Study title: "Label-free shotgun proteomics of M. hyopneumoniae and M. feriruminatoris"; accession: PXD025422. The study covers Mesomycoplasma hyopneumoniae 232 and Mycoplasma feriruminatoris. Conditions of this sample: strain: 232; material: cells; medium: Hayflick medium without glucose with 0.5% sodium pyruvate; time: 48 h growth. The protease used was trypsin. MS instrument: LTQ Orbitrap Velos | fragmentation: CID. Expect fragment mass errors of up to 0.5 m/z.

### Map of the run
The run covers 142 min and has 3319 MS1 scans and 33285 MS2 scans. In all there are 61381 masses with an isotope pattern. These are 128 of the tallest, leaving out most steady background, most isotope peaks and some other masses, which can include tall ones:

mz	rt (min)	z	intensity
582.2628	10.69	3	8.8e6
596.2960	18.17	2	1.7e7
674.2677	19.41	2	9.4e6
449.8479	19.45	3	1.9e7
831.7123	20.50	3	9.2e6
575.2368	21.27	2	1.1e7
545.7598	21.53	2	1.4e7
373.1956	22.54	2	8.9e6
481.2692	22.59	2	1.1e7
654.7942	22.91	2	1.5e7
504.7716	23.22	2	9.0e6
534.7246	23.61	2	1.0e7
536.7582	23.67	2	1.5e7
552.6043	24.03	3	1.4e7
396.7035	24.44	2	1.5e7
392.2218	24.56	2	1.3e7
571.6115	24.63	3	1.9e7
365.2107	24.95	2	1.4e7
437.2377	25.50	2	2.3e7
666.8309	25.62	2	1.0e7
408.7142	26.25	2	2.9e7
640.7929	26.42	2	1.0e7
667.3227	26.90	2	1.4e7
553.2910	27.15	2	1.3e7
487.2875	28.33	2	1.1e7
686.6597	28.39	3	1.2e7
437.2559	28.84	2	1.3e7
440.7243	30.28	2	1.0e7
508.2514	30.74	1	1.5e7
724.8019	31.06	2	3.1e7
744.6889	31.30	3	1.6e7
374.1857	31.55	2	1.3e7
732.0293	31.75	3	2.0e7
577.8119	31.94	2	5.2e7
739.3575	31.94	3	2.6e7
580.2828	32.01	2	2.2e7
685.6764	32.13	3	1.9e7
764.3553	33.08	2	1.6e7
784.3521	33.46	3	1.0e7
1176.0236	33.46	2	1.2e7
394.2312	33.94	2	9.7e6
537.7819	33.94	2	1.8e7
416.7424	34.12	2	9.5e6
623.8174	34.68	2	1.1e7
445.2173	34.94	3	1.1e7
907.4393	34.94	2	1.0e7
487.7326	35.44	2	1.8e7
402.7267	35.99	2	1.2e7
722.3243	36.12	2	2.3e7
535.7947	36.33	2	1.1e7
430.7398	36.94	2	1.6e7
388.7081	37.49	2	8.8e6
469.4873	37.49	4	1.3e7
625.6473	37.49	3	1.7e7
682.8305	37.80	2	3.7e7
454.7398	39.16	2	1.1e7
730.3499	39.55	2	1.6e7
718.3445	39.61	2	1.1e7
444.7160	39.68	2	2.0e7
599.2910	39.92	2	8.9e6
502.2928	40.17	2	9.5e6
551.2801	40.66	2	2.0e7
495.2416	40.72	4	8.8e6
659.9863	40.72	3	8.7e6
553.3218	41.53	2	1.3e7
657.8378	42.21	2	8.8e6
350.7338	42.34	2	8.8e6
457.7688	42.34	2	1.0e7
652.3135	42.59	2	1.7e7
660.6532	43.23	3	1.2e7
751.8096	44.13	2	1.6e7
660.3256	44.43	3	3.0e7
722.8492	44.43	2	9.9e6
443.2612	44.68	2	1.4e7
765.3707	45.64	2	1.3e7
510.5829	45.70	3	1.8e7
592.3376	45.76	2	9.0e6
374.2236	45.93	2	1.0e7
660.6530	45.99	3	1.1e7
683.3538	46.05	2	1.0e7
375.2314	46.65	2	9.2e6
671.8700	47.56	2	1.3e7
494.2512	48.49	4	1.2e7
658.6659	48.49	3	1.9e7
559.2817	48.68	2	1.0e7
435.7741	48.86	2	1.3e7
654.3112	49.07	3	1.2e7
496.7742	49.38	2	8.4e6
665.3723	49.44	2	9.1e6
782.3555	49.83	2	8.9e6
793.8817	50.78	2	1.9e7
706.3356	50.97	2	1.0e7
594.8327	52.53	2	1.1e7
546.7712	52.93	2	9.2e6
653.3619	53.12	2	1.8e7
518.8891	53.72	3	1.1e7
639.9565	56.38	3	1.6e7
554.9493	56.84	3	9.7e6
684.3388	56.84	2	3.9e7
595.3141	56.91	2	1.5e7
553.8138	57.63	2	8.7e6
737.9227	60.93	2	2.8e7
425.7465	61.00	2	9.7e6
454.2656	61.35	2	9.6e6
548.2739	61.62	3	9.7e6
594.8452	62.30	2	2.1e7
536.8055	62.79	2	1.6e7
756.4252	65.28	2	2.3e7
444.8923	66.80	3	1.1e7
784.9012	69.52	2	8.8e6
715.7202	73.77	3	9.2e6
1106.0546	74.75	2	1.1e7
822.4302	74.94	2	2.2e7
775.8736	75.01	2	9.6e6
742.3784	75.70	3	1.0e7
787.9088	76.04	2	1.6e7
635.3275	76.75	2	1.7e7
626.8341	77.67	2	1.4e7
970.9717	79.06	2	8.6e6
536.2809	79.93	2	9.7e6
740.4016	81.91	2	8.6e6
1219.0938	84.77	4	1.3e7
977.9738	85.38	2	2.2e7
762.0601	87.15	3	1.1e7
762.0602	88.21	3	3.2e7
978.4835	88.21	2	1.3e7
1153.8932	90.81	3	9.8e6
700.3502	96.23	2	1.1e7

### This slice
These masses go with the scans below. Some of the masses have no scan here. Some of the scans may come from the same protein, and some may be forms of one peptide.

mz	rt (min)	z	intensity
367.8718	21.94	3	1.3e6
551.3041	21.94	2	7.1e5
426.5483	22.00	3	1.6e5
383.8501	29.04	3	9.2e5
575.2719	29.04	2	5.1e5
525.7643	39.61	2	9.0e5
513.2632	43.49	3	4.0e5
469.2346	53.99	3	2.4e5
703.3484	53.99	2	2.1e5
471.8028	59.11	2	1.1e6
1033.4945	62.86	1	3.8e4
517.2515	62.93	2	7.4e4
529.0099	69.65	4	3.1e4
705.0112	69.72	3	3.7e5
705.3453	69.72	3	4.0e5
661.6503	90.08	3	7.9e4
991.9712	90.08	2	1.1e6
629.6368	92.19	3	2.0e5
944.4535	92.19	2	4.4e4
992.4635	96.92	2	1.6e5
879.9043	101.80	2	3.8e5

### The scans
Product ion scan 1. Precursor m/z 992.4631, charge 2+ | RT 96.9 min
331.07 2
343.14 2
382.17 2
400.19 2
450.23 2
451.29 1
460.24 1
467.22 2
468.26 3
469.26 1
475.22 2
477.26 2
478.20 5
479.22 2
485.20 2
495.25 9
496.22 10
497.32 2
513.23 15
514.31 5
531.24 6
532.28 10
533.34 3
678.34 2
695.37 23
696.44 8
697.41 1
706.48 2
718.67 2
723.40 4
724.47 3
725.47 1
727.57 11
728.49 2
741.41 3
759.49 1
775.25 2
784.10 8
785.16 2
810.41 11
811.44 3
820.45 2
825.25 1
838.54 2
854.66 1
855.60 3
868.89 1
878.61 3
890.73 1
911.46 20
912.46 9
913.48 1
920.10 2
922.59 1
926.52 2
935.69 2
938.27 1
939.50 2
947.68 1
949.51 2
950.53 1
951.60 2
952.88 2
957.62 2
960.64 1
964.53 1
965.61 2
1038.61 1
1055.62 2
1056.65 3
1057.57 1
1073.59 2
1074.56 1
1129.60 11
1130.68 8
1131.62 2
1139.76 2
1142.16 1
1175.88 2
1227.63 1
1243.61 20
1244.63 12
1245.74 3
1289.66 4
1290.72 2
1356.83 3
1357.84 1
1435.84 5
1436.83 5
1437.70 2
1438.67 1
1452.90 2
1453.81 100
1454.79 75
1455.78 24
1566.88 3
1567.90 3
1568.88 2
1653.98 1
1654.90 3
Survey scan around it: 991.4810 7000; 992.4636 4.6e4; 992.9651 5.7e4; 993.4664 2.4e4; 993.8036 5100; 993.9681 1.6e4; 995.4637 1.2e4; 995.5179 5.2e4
Sequences that fit:
  NN[+0.9840]TSLPINFATDYGWNR | about even, 60%
  N[+0.9840]NTSLPINFATDYGWNR | less likely, 35%
From: Uncharacterized protein (mhp385, Q600R9, Mesomycoplasma hyopneumoniae)
Marked peaks for the first candidate: 475.22 (y3 +WNR), 532.28 (y4 +G), 695.37 (y5 +Y), 810.41 (y6 +D), 911.46 (y7 +T), 1129.60 (y9 +FA), 1243.61 (y10 +N), 1356.83 (y11 +I), 1453.81 (y12 +P), 727.57 (y12^2), 1566.88 (y13 +L), 784.10 (y13^2), 935.69 (y16^2 +N[+0.9840]TS), 331.07 (b3 +NN[+0.9840]T), 531.24 (b5 +SL), 741.41 (b7 +PI), 855.60 (b8 +N), 1073.59 (b10 +FA), 1289.66 (b12 +TD), 926.52 (y16-H2O^2), 513.23 (b5-H2O), 723.40 (b7-H2O), 1056.65 (b10-NH3), 533.34 (y4 M+1), 696.44 (y5 M+1), 811.44 (y6 M+1), 912.46 (y7 M+1), 1057.57 (b10-NH3 M+1), 1074.56 (b10 M+1), 1130.68 (y9 M+1), 1244.63 (y10 M+1), 1290.72 (b12 M+1), 1357.84 (y11 M+1), 1454.79 (y12 M+1), 1567.90 (y13 M+1)

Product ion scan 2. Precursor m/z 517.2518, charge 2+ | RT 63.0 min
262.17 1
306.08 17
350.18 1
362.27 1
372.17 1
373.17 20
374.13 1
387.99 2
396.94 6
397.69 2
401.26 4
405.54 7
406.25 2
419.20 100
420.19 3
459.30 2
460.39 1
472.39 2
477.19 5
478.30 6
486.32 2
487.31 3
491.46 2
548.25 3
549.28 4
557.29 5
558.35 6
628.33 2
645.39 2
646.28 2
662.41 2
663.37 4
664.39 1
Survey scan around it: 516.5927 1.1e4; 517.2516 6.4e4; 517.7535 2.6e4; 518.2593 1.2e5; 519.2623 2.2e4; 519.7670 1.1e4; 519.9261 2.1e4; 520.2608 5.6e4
Sequences that fit:
  [-17.0265]-QLFNADNTK | highly likely, 90%
From: Uncharacterized protein (mhp385, Q600R9, Mesomycoplasma hyopneumoniae)
Marked peaks: 477.19 (y4), 548.25 (y5 +A), 662.41 (y6 +N), 557.29 (b5)

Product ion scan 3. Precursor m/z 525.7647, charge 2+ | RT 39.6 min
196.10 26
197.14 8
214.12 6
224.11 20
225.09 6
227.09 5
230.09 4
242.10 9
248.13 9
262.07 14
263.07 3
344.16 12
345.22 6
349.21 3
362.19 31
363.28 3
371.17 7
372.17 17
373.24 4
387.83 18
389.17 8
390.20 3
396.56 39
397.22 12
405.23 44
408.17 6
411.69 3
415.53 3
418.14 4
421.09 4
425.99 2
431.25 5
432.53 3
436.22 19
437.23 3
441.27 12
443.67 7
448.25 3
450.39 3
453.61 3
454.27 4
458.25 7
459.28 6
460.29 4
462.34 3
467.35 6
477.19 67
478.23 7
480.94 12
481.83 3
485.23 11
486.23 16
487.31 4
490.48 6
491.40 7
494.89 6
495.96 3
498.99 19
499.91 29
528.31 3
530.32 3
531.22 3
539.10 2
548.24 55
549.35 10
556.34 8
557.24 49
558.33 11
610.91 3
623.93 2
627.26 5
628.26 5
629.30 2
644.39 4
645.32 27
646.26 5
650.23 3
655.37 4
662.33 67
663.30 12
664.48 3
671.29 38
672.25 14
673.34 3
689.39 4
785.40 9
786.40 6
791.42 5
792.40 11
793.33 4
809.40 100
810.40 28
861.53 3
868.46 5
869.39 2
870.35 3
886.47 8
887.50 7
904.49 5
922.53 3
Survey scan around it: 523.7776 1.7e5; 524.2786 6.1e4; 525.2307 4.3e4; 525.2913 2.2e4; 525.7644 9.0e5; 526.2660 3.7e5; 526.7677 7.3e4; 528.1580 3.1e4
Relative to scan 2, this peptide measures about 17.03 Da heavier. Recurring here: scan 2's y4, y5 and y6.
Sequences that fit:
  QLFNADNTK | almost certain, 99%
From: Uncharacterized protein (mhp385, Q600R9, Mesomycoplasma hyopneumoniae)
Marked peaks: 248.13 (y2 +TK), 362.19 (y3 +N), 477.19 (y4 +D), 548.24 (y5 +A), 662.33 (y6 +N), 809.40 (y7 +F), 405.23 (y7^2), 922.53 (y8 +L), 242.10 (b2 +QL), 389.17 (b3 +F), 689.39 (b6 +NAD), 344.16 (y3-H2O), 530.32 (y5-H2O), 791.42 (y7-H2O), 224.11 (b2-H2O), 371.17 (b3-H2O), 372.17 (b3-NH3), 485.23 (b4-H2O), 486.23 (b4-NH3), 556.34 (b5-H2O), 557.24 (b5-NH3), 671.29 (b6-H2O), 785.40 (b7-H2O), 886.47 (b8-H2O), 214.12 (a2), 363.28 (y3 M+1), 373.24 (b3-NH3 M+1), 478.23 (y4 M+1), 487.31 (b4-NH3 M+1), 549.35 (y5 M+1), 558.33 (b5-NH3 M+1), 663.30 (y6 M+1), 810.40 (y7 M+1)

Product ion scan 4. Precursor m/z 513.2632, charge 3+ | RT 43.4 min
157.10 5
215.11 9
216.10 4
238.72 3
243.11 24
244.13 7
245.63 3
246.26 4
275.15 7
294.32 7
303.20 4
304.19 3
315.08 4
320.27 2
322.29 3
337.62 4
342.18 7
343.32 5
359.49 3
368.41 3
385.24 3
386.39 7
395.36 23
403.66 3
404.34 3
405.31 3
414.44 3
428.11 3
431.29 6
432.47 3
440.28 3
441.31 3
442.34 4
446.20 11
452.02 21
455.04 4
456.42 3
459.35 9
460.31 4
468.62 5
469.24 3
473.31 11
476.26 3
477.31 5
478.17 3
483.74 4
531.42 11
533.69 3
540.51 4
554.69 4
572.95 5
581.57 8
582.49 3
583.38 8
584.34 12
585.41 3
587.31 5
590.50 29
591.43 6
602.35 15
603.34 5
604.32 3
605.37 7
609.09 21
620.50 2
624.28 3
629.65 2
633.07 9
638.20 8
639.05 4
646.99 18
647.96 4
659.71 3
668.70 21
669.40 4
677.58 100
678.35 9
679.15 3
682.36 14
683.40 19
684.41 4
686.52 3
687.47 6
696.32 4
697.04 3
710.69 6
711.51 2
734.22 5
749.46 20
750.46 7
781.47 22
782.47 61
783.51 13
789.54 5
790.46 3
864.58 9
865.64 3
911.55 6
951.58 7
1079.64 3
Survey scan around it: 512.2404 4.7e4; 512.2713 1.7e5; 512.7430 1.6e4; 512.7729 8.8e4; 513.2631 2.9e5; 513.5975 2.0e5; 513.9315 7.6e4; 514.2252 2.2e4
Sequences that fit:
  AIHHQSDFENIVK | almost certain, 99%
From: Large ribosomal subunit protein bL20 (rplT, Q601E4, Mesomycoplasma hyopneumoniae)
Marked peaks: 246.26 (y2 +VK), 473.31 (y4 +NI), 602.35 (y5 +E), 749.46 (y6 +F), 864.58 (y7 +D), 951.58 (y8 +S), 476.26 (y8^2), 1079.64 (y9 +Q), 609.09 (y10^2 +H), 677.58 (y11^2 +H), 452.02 (y11^3), 322.29 (b3 +AIH), 459.35 (b4 +H), 587.31 (b5 +Q), 395.36 (b7^2 +SD), 590.50 (b10^2 +FEN), 646.99 (b11^2 +I), 584.34 (y5-H2O), 531.42 (y9-H2O^2), 441.31 (b4-H2O), 460.31 (b4 M+1), 603.34 (y5 M+1), 750.46 (y6 M+1), 865.64 (y7 M+1)

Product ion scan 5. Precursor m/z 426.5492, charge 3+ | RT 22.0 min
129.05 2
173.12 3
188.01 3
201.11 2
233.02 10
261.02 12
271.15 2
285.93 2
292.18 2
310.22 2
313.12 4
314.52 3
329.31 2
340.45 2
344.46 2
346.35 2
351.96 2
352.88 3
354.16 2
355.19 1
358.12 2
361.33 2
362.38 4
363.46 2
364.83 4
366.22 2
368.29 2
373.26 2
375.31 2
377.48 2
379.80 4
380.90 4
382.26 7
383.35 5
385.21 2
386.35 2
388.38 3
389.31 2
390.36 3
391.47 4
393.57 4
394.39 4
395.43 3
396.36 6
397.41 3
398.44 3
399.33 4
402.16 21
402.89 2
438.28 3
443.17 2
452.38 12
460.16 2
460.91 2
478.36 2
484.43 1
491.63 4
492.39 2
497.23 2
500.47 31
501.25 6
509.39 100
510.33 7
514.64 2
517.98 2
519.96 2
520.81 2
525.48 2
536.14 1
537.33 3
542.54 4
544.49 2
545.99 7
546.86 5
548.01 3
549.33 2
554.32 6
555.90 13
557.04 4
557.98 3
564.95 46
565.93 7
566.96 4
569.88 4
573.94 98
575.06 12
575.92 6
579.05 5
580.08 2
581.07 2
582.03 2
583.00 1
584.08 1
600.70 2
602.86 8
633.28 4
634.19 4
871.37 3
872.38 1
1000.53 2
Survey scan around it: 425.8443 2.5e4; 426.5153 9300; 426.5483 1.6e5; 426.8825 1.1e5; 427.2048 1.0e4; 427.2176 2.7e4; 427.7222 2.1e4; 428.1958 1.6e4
Sequences that fit:
  MENTNLHYKK | highly likely, 95%
From: Uncharacterized protein (mhp385, Q600R9, Mesomycoplasma hyopneumoniae)
Marked peaks: 438.28 (y3 +YKK), 402.16 (y6^2 +NLH), 452.38 (y7^2 +T), 509.39 (y8^2 +N), 573.94 (y9^2 +E), 261.02 (b2 +ME), 500.47 (y8-H2O^2), 564.95 (y9-H2O^2), 358.12 (b3-NH3), 233.02 (a2)

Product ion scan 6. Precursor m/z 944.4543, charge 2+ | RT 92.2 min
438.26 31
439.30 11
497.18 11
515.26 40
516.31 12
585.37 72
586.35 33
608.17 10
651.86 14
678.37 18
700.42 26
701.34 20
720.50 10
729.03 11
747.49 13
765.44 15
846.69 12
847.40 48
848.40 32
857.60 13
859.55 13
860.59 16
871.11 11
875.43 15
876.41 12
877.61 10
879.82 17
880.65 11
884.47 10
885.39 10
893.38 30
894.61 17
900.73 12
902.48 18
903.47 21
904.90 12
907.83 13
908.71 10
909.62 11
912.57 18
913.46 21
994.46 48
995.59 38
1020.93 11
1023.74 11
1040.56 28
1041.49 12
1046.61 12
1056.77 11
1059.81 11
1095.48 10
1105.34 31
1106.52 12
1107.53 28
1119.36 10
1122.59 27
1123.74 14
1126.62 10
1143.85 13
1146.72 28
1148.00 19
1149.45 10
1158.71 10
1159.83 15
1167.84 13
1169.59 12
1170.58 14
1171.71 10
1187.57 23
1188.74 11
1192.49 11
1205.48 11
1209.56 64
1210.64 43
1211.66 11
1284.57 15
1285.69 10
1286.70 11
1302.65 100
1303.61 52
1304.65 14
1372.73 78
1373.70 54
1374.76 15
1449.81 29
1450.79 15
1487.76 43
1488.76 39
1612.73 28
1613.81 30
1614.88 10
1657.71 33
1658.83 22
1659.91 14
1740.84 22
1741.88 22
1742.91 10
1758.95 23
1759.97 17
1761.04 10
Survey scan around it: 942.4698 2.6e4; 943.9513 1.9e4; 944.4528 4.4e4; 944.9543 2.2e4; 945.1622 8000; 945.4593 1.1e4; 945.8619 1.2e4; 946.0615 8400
Sequences that fit:
  KTGIDYSQFFDFYQK as its M+1 isotope | almost certain, 99%
From: Uncharacterized protein (mhp385, Q600R9, Mesomycoplasma hyopneumoniae)
Marked peaks: 438.26 (y3 +YQK), 585.37 (y4 +F), 700.42 (y5 +D), 847.40 (y6 +F), 994.46 (y7 +F), 1122.59 (y8 +Q), 1209.56 (y9 +S), 1372.73 (y10 +Y), 1487.76 (y11 +D), 1657.71 (y13 +GI), 1758.95 (y14 +T), 515.26 (b5), 678.37 (b6 +Y), 765.44 (b7 +S), 893.38 (b8 +Q), 1040.56 (b9 +F), 1187.57 (b10 +F), 1302.65 (b11 +D), 1449.81 (b12 +F), 1612.73 (b13 +Y), 1740.84 (b14 +Q), 875.43 (b8-H2O), 1169.59 (b10-H2O), 1170.58 (b10-NH3), 1284.57 (b11-H2O), 439.30 (y3 M+1), 516.31 (b5 M+1), 586.35 (y4 M+1), 848.40 (y6 M+1), 995.59 (y7 M+1), 1041.49 (b9 M+1), 1123.74 (y8 M+1), 1171.71 (b10-NH3 M+1), 1188.74 (b10 M+1), 1210.64 (y9 M+1), 1285.69 (b11-H2O M+1), 1303.61 (b11 M+1), 1373.70 (y10 M+1), 1450.79 (b12 M+1), 1488.76 (y11 M+1), 1613.81 (b13 M+1), 1658.83 (y13 M+1), 1741.88 (b14 M+1), 1759.97 (y14 M+1)

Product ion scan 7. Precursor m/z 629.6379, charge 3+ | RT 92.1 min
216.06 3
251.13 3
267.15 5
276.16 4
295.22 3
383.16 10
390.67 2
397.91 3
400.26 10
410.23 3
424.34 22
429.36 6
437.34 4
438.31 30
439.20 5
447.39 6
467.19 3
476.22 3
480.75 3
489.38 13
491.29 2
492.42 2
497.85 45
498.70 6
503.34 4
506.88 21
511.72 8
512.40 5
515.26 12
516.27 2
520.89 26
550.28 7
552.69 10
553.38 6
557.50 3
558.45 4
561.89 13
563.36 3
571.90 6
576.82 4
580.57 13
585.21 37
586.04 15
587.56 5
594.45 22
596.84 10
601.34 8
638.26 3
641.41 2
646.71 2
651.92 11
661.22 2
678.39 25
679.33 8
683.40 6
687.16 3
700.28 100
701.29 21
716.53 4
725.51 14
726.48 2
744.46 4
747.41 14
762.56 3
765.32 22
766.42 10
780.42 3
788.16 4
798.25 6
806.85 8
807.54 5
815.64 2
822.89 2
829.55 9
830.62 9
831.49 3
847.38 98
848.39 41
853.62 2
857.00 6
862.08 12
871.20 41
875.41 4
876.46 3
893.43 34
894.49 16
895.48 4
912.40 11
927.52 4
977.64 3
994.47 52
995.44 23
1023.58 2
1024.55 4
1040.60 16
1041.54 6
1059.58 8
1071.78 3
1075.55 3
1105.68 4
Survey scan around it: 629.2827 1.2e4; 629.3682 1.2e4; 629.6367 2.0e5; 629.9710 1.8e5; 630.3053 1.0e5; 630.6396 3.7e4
Sequences that fit:
  KTGIDYSQFFDFYQK | almost certain, 99%
From: Uncharacterized protein (mhp385, Q600R9, Mesomycoplasma hyopneumoniae)
Marked peaks: 438.31 (y3 +YQK), 585.21 (y4 +F), 700.28 (y5 +D), 847.38 (y6 +F), 424.34 (y6^2), 994.47 (y7 +F), 497.85 (y7^2), 561.89 (y8^2 +Q), 744.46 (y11^2 +DYS), 829.55 (y13^2 +GI), 400.26 (b4), 515.26 (b5 +D), 678.39 (b6 +Y), 765.32 (b7 +S), 893.43 (b8 +Q), 1040.60 (b9 +F), 520.89 (b9^2), 594.45 (b10^2 +F), 651.92 (b11^2 +D), 725.51 (b12^2 +F), 871.20 (b14^2 +YQ), 747.41 (b7-H2O), 511.72 (b9-H2O^2), 862.08 (b14-H2O^2), 383.16 (b7^2 or b4-NH3), 439.20 (y3 M+1), 516.27 (b5 M+1), 586.04 (y4 M+1), 679.33 (b6 M+1), 701.29 (y5 M+1), 766.42 (b7 M+1), 848.39 (y6 M+1), 894.49 (b8 M+1), 995.44 (y7 M+1), 1041.54 (b9 M+1)

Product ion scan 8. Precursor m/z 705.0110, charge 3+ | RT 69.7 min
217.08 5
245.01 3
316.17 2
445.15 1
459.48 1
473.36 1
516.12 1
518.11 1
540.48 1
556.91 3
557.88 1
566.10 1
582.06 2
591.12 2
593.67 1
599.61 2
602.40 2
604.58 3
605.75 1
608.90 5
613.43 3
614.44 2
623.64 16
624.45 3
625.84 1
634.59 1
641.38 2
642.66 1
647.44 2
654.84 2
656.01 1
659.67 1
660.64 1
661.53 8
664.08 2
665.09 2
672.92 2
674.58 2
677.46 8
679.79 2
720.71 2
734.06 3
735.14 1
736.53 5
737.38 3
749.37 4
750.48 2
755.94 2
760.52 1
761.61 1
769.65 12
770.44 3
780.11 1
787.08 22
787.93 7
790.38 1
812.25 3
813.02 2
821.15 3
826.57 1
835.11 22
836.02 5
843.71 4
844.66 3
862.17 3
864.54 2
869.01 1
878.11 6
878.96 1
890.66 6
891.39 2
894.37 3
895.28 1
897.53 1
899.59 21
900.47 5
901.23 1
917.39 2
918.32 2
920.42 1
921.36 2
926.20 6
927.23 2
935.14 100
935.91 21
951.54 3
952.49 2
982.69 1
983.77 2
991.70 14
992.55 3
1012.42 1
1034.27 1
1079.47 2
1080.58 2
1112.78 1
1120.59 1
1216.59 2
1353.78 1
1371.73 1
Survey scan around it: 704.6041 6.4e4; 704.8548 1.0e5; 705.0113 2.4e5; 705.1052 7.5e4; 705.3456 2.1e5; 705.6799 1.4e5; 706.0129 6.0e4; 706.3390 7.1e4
Against scan 4, the neutral mass is about 575.24 Da heavier. Shared peaks include scan 4's y6, y8, y10^2 and y11^2. Shifted by that mass, divided by the ion's charge: that scan's b10^2 to 878.11 (b15^2 here).
Sequences that fit:
  MLAEMAIHHQSDFENIVK | almost certain, 99%
From: Large ribosomal subunit protein bL20 (rplT, Q601E4, Mesomycoplasma hyopneumoniae)
Marked peaks: 749.37 (y6), 951.54 (y8 +SD), 608.90 (y10^2 +HQ), 677.46 (y11^2 +H), 734.06 (y12^2 +I), 769.65 (y13^2 +A), 835.11 (y14^2 +M), 899.59 (y15^2 +E), 935.14 (y16^2 +A), 991.70 (y17^2 +L), 661.53 (y17^3), 245.01 (b2 +ML), 582.06 (b10^2), 821.15 (b14^2), 878.11 (b15^2 +N), 217.08 (a2), 623.64 (b16^3 or y16^3), 750.48 (y6 M+1), 952.49 (y8 M+1)

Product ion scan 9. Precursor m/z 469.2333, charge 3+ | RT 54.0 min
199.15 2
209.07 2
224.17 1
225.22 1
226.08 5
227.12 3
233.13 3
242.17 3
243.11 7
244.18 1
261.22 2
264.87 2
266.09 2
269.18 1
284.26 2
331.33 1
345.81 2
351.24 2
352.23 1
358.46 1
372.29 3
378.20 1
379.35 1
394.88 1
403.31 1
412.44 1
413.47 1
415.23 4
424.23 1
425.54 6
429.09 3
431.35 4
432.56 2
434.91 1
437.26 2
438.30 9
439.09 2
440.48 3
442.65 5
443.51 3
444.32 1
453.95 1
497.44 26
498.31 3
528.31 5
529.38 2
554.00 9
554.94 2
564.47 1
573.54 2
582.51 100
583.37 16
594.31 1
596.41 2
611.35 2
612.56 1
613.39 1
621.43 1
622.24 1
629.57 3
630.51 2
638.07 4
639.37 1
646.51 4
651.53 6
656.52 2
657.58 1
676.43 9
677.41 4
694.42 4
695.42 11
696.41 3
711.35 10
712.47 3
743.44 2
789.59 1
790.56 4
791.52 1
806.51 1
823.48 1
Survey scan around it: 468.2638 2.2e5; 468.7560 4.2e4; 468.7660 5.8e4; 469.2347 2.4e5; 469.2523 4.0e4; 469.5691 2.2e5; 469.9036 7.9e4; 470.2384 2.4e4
Sequences that fit:
  NQGISYSQLMHK | almost certain, 99%
From: Large ribosomal subunit protein bL20 (rplT, Q601E4, Mesomycoplasma hyopneumoniae)
Marked peaks: 415.23 (y3 +MHK), 528.31 (y4 +L), 372.29 (y6^2 +SQ), 497.44 (y8^2 +SY), 554.00 (y9^2 +I), 582.51 (y10^2 +G), 646.51 (y11^2 +Q), 243.11 (b2 +NQ), 226.08 (b2-NH3), 529.38 (y4 M+1)

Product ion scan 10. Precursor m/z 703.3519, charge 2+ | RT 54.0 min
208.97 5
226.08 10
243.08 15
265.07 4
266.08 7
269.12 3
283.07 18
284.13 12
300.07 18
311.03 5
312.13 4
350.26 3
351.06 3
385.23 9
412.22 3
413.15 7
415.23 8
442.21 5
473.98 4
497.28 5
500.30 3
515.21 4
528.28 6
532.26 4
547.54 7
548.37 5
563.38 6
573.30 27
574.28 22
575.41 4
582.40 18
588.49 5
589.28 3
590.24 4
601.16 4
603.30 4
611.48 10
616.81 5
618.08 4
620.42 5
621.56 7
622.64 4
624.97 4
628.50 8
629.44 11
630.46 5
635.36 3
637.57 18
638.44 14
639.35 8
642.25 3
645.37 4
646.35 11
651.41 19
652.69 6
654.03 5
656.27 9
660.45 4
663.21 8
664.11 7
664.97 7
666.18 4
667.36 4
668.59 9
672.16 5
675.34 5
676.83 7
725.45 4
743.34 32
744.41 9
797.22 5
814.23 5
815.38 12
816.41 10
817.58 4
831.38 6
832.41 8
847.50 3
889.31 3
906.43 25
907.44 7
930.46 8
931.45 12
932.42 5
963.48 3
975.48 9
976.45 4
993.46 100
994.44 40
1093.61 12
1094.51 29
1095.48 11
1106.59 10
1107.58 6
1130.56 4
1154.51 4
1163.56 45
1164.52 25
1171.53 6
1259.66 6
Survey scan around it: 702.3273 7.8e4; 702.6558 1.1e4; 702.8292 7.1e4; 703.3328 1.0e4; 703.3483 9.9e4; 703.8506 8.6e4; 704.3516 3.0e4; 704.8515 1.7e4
The same neutral mass as scan 9, in a different charge state and at about the same time. The peaks in common include scan 9's b2, y3, y4 and y10^2.
Sequences that fit:
  NQGISYSQLMHK | almost certain, 99%
From: Large ribosomal subunit protein bL20 (rplT, Q601E4, Mesomycoplasma hyopneumoniae)
Marked peaks: 284.13 (y2 +HK), 415.23 (y3 +M), 528.28 (y4 +L), 656.27 (y5 +Q), 743.34 (y6 +S), 906.43 (y7 +Y), 993.46 (y8 +S), 1106.59 (y9 +I), 1163.56 (y10 +G), 582.40 (y10^2), 243.08 (b2 +NQ), 300.07 (b3 +G), 413.15 (b4 +I), 500.30 (b5 +S), 663.21 (b6 +Y), 1259.66 (b11), 725.45 (y6-H2O), 975.48 (y8-H2O), 573.30 (y10-H2O^2), 226.08 (b2-NH3), 283.07 (b3-NH3), 645.37 (b6-H2O), 385.23 (a4), 963.48 (a9), 1094.51 (a10), 646.35 (y11^2 or b6-NH3), 744.41 (y6 M+1), 907.44 (y7 M+1), 994.44 (y8 M+1), 1107.58 (y9 M+1), 1164.52 (y10 M+1)

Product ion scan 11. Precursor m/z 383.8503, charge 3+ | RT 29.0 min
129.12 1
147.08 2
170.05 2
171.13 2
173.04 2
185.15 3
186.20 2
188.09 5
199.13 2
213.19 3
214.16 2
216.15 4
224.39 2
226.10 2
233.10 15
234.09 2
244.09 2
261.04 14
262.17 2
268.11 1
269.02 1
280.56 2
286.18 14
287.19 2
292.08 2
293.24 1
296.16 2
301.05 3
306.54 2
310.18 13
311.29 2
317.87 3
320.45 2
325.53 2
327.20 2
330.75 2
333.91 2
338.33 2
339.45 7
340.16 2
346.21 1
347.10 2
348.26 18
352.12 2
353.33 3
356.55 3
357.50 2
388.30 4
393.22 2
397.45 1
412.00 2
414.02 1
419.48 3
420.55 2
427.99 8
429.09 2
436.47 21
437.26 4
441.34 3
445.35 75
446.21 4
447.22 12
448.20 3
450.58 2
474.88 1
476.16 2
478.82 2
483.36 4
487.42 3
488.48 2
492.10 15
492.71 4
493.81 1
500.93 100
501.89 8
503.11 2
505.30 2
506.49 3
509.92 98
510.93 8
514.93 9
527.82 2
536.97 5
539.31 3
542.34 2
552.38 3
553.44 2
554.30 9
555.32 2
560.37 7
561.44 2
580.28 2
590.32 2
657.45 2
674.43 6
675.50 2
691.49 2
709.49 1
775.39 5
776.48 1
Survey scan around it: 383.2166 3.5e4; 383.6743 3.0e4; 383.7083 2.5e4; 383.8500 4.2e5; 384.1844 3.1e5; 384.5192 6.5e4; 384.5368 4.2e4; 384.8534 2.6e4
Against scan 5, the neutral mass is about 128.10 Da lighter. Recurring here: scan 5's b2. Moved by the same mass, divided by the ion's charge: scan 5's y3 to 310.18 (y2 here), y7^2 to 388.30 (y6^2 here), y8^2 to 445.35 (y7^2 here), y9^2 to 509.92 (y8^2 here).
Sequences that fit:
  MENTNLHYK | almost certain, 99%
From: Uncharacterized protein (mhp385, Q600R9, Mesomycoplasma hyopneumoniae)
Marked peaks: 310.18 (y2 +YK), 447.22 (y3 +H), 560.37 (y4 +L), 674.43 (y5 +N), 775.39 (y6 +T), 388.30 (y6^2), 445.35 (y7^2 +N), 509.92 (y8^2 +E), 261.04 (b2 +ME), 476.16 (b4 +NT), 590.32 (b5 +N), 436.47 (y7-H2O^2), 500.93 (y8-H2O^2), 233.10 (a2), 448.20 (y3 M+1), 561.44 (y4 M+1), 675.50 (y5 M+1), 776.48 (y6 M+1)

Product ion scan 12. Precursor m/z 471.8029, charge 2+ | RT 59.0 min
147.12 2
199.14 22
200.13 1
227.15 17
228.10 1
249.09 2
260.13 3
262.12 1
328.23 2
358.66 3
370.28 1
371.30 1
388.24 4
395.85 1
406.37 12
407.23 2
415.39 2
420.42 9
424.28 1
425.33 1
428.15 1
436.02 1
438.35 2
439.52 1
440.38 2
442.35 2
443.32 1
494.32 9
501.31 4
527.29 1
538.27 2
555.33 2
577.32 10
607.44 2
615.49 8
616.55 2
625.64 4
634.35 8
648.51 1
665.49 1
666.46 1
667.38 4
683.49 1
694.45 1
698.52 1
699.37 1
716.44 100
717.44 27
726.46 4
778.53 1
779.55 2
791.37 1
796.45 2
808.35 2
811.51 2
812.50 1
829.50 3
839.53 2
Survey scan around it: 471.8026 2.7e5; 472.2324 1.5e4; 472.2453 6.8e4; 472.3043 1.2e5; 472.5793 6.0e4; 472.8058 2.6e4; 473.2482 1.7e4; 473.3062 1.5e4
Sequences that fit:
  LITNIQLK | almost certain, 99%
From: Uncharacterized protein (mhp385, Q600R9, Mesomycoplasma hyopneumoniae)
Marked peaks: 260.13 (y2 +LK), 388.24 (y3 +Q), 501.31 (y4 +I), 615.49 (y5 +N), 716.44 (y6 +T), 358.66 (y6^2), 829.50 (y7 +I), 227.15 (b2 +LI), 328.23 (b3 +T), 555.33 (b5 +NI), 796.45 (b7 +QL), 406.37 (y7-H2O^2), 779.55 (b7-NH3), 199.14 (a2), 616.55 (y5 M+1), 717.44 (y6 M+1)

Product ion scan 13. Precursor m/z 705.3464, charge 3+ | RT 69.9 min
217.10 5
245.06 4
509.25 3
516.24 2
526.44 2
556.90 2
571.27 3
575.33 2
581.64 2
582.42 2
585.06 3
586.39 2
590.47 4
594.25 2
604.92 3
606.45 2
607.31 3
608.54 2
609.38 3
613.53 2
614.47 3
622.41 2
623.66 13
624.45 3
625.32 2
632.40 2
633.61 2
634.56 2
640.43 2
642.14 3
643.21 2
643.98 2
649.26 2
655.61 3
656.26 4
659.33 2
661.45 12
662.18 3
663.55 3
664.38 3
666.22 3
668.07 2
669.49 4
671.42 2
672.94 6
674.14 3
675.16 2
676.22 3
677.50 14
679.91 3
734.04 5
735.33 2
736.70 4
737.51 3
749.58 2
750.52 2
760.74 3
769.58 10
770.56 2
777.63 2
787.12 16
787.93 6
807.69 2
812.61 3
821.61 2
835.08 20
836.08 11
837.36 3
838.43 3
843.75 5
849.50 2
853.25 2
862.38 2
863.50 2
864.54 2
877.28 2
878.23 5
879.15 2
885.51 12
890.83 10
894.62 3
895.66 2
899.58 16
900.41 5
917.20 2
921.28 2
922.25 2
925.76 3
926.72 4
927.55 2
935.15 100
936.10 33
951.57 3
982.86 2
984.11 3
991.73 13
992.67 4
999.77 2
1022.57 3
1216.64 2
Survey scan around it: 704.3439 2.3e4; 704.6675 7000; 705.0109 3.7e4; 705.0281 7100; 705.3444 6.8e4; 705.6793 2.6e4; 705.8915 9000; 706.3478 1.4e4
Sequences that fit:
  MLAEMAIHHQSDFENIVK as its M+1 isotope | almost certain, 99%
From: Large ribosomal subunit protein bL20 (rplT, Q601E4, Mesomycoplasma hyopneumoniae)
Marked peaks: 864.54 (y7), 951.57 (y8 +S), 1216.64 (y10 +HQ), 677.50 (y11^2 +H), 769.58 (y13^2 +AI), 835.08 (y14^2 +M), 899.58 (y15^2 +E), 935.15 (y16^2 +A), 991.73 (y17^2 +L), 661.45 (y17^3), 245.06 (b2 +ML), 217.10 (a2), 623.66 (b16^3 or y16^3), 890.83 (y15-H2O^2 or y15-NH3^2)

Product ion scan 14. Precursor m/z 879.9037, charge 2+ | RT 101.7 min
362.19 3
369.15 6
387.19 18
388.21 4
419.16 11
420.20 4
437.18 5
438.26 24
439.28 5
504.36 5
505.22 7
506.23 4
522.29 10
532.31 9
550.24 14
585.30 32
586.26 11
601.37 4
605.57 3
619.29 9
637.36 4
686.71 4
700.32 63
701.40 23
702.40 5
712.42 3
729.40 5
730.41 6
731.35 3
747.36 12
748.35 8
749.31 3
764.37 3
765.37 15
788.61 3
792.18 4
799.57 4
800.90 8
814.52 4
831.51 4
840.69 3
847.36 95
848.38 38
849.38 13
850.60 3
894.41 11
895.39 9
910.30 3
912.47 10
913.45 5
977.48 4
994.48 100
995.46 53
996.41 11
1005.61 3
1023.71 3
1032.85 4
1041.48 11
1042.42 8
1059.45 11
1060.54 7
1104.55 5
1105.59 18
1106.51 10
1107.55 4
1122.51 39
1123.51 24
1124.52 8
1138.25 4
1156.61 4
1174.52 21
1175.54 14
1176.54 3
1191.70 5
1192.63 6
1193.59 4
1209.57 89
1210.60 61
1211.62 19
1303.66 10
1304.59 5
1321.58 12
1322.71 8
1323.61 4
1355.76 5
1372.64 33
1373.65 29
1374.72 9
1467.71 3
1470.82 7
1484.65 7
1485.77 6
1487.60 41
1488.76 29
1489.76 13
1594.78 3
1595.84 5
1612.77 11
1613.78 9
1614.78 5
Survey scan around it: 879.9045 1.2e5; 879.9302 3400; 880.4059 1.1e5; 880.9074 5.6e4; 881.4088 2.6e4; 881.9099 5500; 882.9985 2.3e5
Against scan 7, the neutral mass is about 128.10 Da lighter. Shared peaks include that scan's y3, y4, y5, y6 and y7. Moved by the same mass: that scan's b5 to 387.19 (b4 here), b6 to 550.24 (b5 here), b7 to 637.36 (b6 here), b8 to 765.37 (b7 here), b9 to 912.47 (b8 here).
Sequences that fit:
  TGIDYSQFFDFYQK | almost certain, 99%
From: Uncharacterized protein (mhp385, Q600R9, Mesomycoplasma hyopneumoniae)
Marked peaks: 438.26 (y3 +YQK), 585.30 (y4 +F), 700.32 (y5 +D), 847.36 (y6 +F), 994.48 (y7 +F), 1122.51 (y8 +Q), 1209.57 (y9 +S), 1372.64 (y10 +Y), 1487.60 (y11 +D), 800.90 (y12^2 +I), 387.19 (b4), 550.24 (b5 +Y), 637.36 (b6 +S), 765.37 (b7 +Q), 912.47 (b8 +F), 1059.45 (b9 +F), 1174.52 (b10 +D), 1321.58 (b11 +F), 1484.65 (b12 +Y), 1612.77 (b13 +Q), 977.48 (y7-NH3), 1104.55 (y8-H2O), 1105.59 (y8-NH3), 369.15 (b4-H2O), 532.31 (b5-H2O), 619.29 (b6-H2O), 747.36 (b7-H2O), 894.41 (b8-H2O), 1041.48 (b9-H2O), 1156.61 (b10-H2O), 1303.66 (b11-H2O), 1594.78 (b13-H2O), 522.29 (a5), 388.21 (b4 M+1), 439.28 (y3 M+1), 586.26 (y4 M+1), 701.40 (y5 M+1), 848.38 (y6 M+1), 913.45 (b8 M+1), 995.46 (y7 M+1), 1060.54 (b9 M+1), 1106.51 (y8-NH3 M+1), 1123.51 (y8 M+1), 1175.54 (b10 M+1), 1210.60 (y9 M+1), 1322.71 (b11 M+1), 1373.65 (y10 M+1), 1485.77 (b12 M+1), 1488.76 (y11 M+1), 1613.78 (b13 M+1)

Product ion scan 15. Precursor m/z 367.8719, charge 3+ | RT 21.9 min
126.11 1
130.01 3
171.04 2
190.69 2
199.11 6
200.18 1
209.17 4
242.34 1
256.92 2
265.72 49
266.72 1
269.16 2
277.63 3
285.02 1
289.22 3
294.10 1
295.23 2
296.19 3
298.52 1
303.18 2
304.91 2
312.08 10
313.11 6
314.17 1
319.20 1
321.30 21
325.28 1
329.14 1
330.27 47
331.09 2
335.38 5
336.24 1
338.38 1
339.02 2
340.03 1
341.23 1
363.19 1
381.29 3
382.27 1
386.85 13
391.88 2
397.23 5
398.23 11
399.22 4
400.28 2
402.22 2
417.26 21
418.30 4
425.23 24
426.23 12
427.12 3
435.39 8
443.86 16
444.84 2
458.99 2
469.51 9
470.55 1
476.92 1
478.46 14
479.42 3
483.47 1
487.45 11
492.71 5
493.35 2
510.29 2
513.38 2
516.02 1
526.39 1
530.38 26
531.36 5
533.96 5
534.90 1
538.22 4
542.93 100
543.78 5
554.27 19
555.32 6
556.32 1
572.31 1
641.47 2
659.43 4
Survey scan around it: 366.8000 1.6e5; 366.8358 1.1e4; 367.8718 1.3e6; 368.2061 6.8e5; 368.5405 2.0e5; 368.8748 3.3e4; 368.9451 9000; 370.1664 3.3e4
Sequences that fit:
  QSNIEINRK | almost certain, 99%
From: Large ribosomal subunit protein bL20 (rplT, Q601E4, Mesomycoplasma hyopneumoniae)
Marked peaks: 303.18 (y2 +RK), 417.26 (y3 +N), 530.38 (y4 +I), 265.72 (y4^2), 659.43 (y5 +E), 386.85 (y6^2 +I), 443.86 (y7^2 +N), 487.45 (y8^2 +S), 321.30 (y5-H2O^2), 199.11 (b2-NH3), 312.08 (b3-H2O), 425.23 (b4-H2O), 554.27 (b5-H2O), 469.51 (b8-H2O^2), 330.27 (y5^2 or b3), 478.46 (b8^2 or y8-H2O^2), 418.30 (y3 M+1), 531.36 (y4 M+1), 555.32 (b5-H2O M+1)

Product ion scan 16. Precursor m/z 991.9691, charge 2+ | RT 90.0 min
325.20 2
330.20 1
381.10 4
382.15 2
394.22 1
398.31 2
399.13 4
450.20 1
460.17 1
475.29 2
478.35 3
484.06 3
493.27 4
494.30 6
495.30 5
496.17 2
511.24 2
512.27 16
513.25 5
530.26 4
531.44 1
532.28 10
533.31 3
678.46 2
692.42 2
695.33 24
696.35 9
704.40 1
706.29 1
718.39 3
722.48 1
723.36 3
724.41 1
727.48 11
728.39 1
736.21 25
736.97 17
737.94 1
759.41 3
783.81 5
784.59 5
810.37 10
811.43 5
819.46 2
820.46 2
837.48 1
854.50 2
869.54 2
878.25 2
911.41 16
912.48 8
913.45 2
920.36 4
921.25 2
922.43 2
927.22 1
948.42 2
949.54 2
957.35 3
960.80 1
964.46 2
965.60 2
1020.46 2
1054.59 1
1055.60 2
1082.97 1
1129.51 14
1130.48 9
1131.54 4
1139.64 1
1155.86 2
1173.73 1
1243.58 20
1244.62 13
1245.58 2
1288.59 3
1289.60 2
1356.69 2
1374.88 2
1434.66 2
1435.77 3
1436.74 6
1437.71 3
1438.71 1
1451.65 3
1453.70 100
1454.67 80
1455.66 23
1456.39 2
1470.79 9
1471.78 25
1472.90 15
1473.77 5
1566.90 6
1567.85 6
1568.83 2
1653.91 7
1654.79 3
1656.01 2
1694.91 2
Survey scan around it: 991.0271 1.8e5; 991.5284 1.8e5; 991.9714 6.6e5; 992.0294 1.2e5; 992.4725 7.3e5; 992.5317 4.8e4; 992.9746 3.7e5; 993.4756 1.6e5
Sequences that fit:
  NNTSLPINFATDYGWNR | almost certain, 99%
From: Uncharacterized protein (mhp385, Q600R9, Mesomycoplasma hyopneumoniae)
Marked peaks: 475.29 (y3 +WNR), 532.28 (y4 +G), 695.33 (y5 +Y), 810.37 (y6 +D), 911.41 (y7 +T), 1129.51 (y9 +FA), 1243.58 (y10 +N), 1453.70 (y12 +PI), 727.48 (y12^2), 1566.90 (y13 +L), 783.81 (y13^2), 1653.91 (y14 +S), 530.26 (b5), 854.50 (b8 +PIN), 1288.59 (b12), 1451.65 (b13 +Y), 964.46 (y8-H2O), 1435.77 (y12-H2O), 1436.74 (y12-NH3), 718.39 (y12-H2O^2), 399.13 (b4-H2O), 512.27 (b5-H2O), 723.36 (b7-NH3), 1055.60 (b10-NH3), 531.44 (b5 M+1), 533.31 (y4 M+1), 696.35 (y5 M+1), 724.41 (b7-NH3 M+1), 811.43 (y6 M+1), 912.48 (y7 M+1), 1130.48 (y9 M+1), 1244.62 (y10 M+1), 1289.60 (b12 M+1), 1437.71 (y12-NH3 M+1), 1454.67 (y12 M+1), 1567.85 (y13 M+1), 1654.79 (y14 M+1)

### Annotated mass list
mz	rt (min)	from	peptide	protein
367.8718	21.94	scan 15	QSNIEINRK	rplT
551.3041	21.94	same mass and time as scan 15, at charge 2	QSNIEINRK	rplT
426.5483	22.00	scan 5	MENTNLHYKK	mhp385
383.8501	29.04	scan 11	MENTNLHYK	mhp385
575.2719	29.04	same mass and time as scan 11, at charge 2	MENTNLHYK	mhp385
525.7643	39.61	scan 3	QLFNADNTK	mhp385
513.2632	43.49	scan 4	AIHHQSDFENIVK	rplT
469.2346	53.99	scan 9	NQGISYSQLMHK	rplT
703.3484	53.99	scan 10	NQGISYSQLMHK	rplT
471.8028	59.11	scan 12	LITNIQLK	mhp385
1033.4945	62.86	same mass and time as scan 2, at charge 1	[-17.0265]-QLFNADNTK	mhp385
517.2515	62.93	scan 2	[-17.0265]-QLFNADNTK	mhp385
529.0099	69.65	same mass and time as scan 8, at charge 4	MLAEMAIHHQSDFENIVK	rplT
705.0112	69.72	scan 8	MLAEMAIHHQSDFENIVK	rplT
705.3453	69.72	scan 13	MLAEMAIHHQSDFENIVK as its M+1 isotope	rplT
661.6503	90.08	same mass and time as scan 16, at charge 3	NNTSLPINFATDYGWNR	mhp385
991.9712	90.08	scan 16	NNTSLPINFATDYGWNR	mhp385
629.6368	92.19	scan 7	KTGIDYSQFFDFYQK	mhp385
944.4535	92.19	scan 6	KTGIDYSQFFDFYQK as its M+1 isotope	mhp385
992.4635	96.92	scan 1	NN[+0.9840]TSLPINFATDYGWNR (site uncertain)	mhp385
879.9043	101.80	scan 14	TGIDYSQFFDFYQK	mhp385

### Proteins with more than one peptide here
- Scans 1, 2, 3, 5, 6, 7, 11, 12, 14 and 16: 7 peptides of Uncharacterized protein (mhp385, Q600R9, Mesomycoplasma hyopneumoniae). These scans cover residues 1-10, 62-69 and 85-125 of its 988 residues.
- Scans 4, 8, 9, 10, 13 and 15: 4 peptides of Large ribosomal subunit protein bL20 (rplT, Q601E4, Mesomycoplasma hyopneumoniae). These scans cover residues 70-81 and 84-110 of its 117 residues.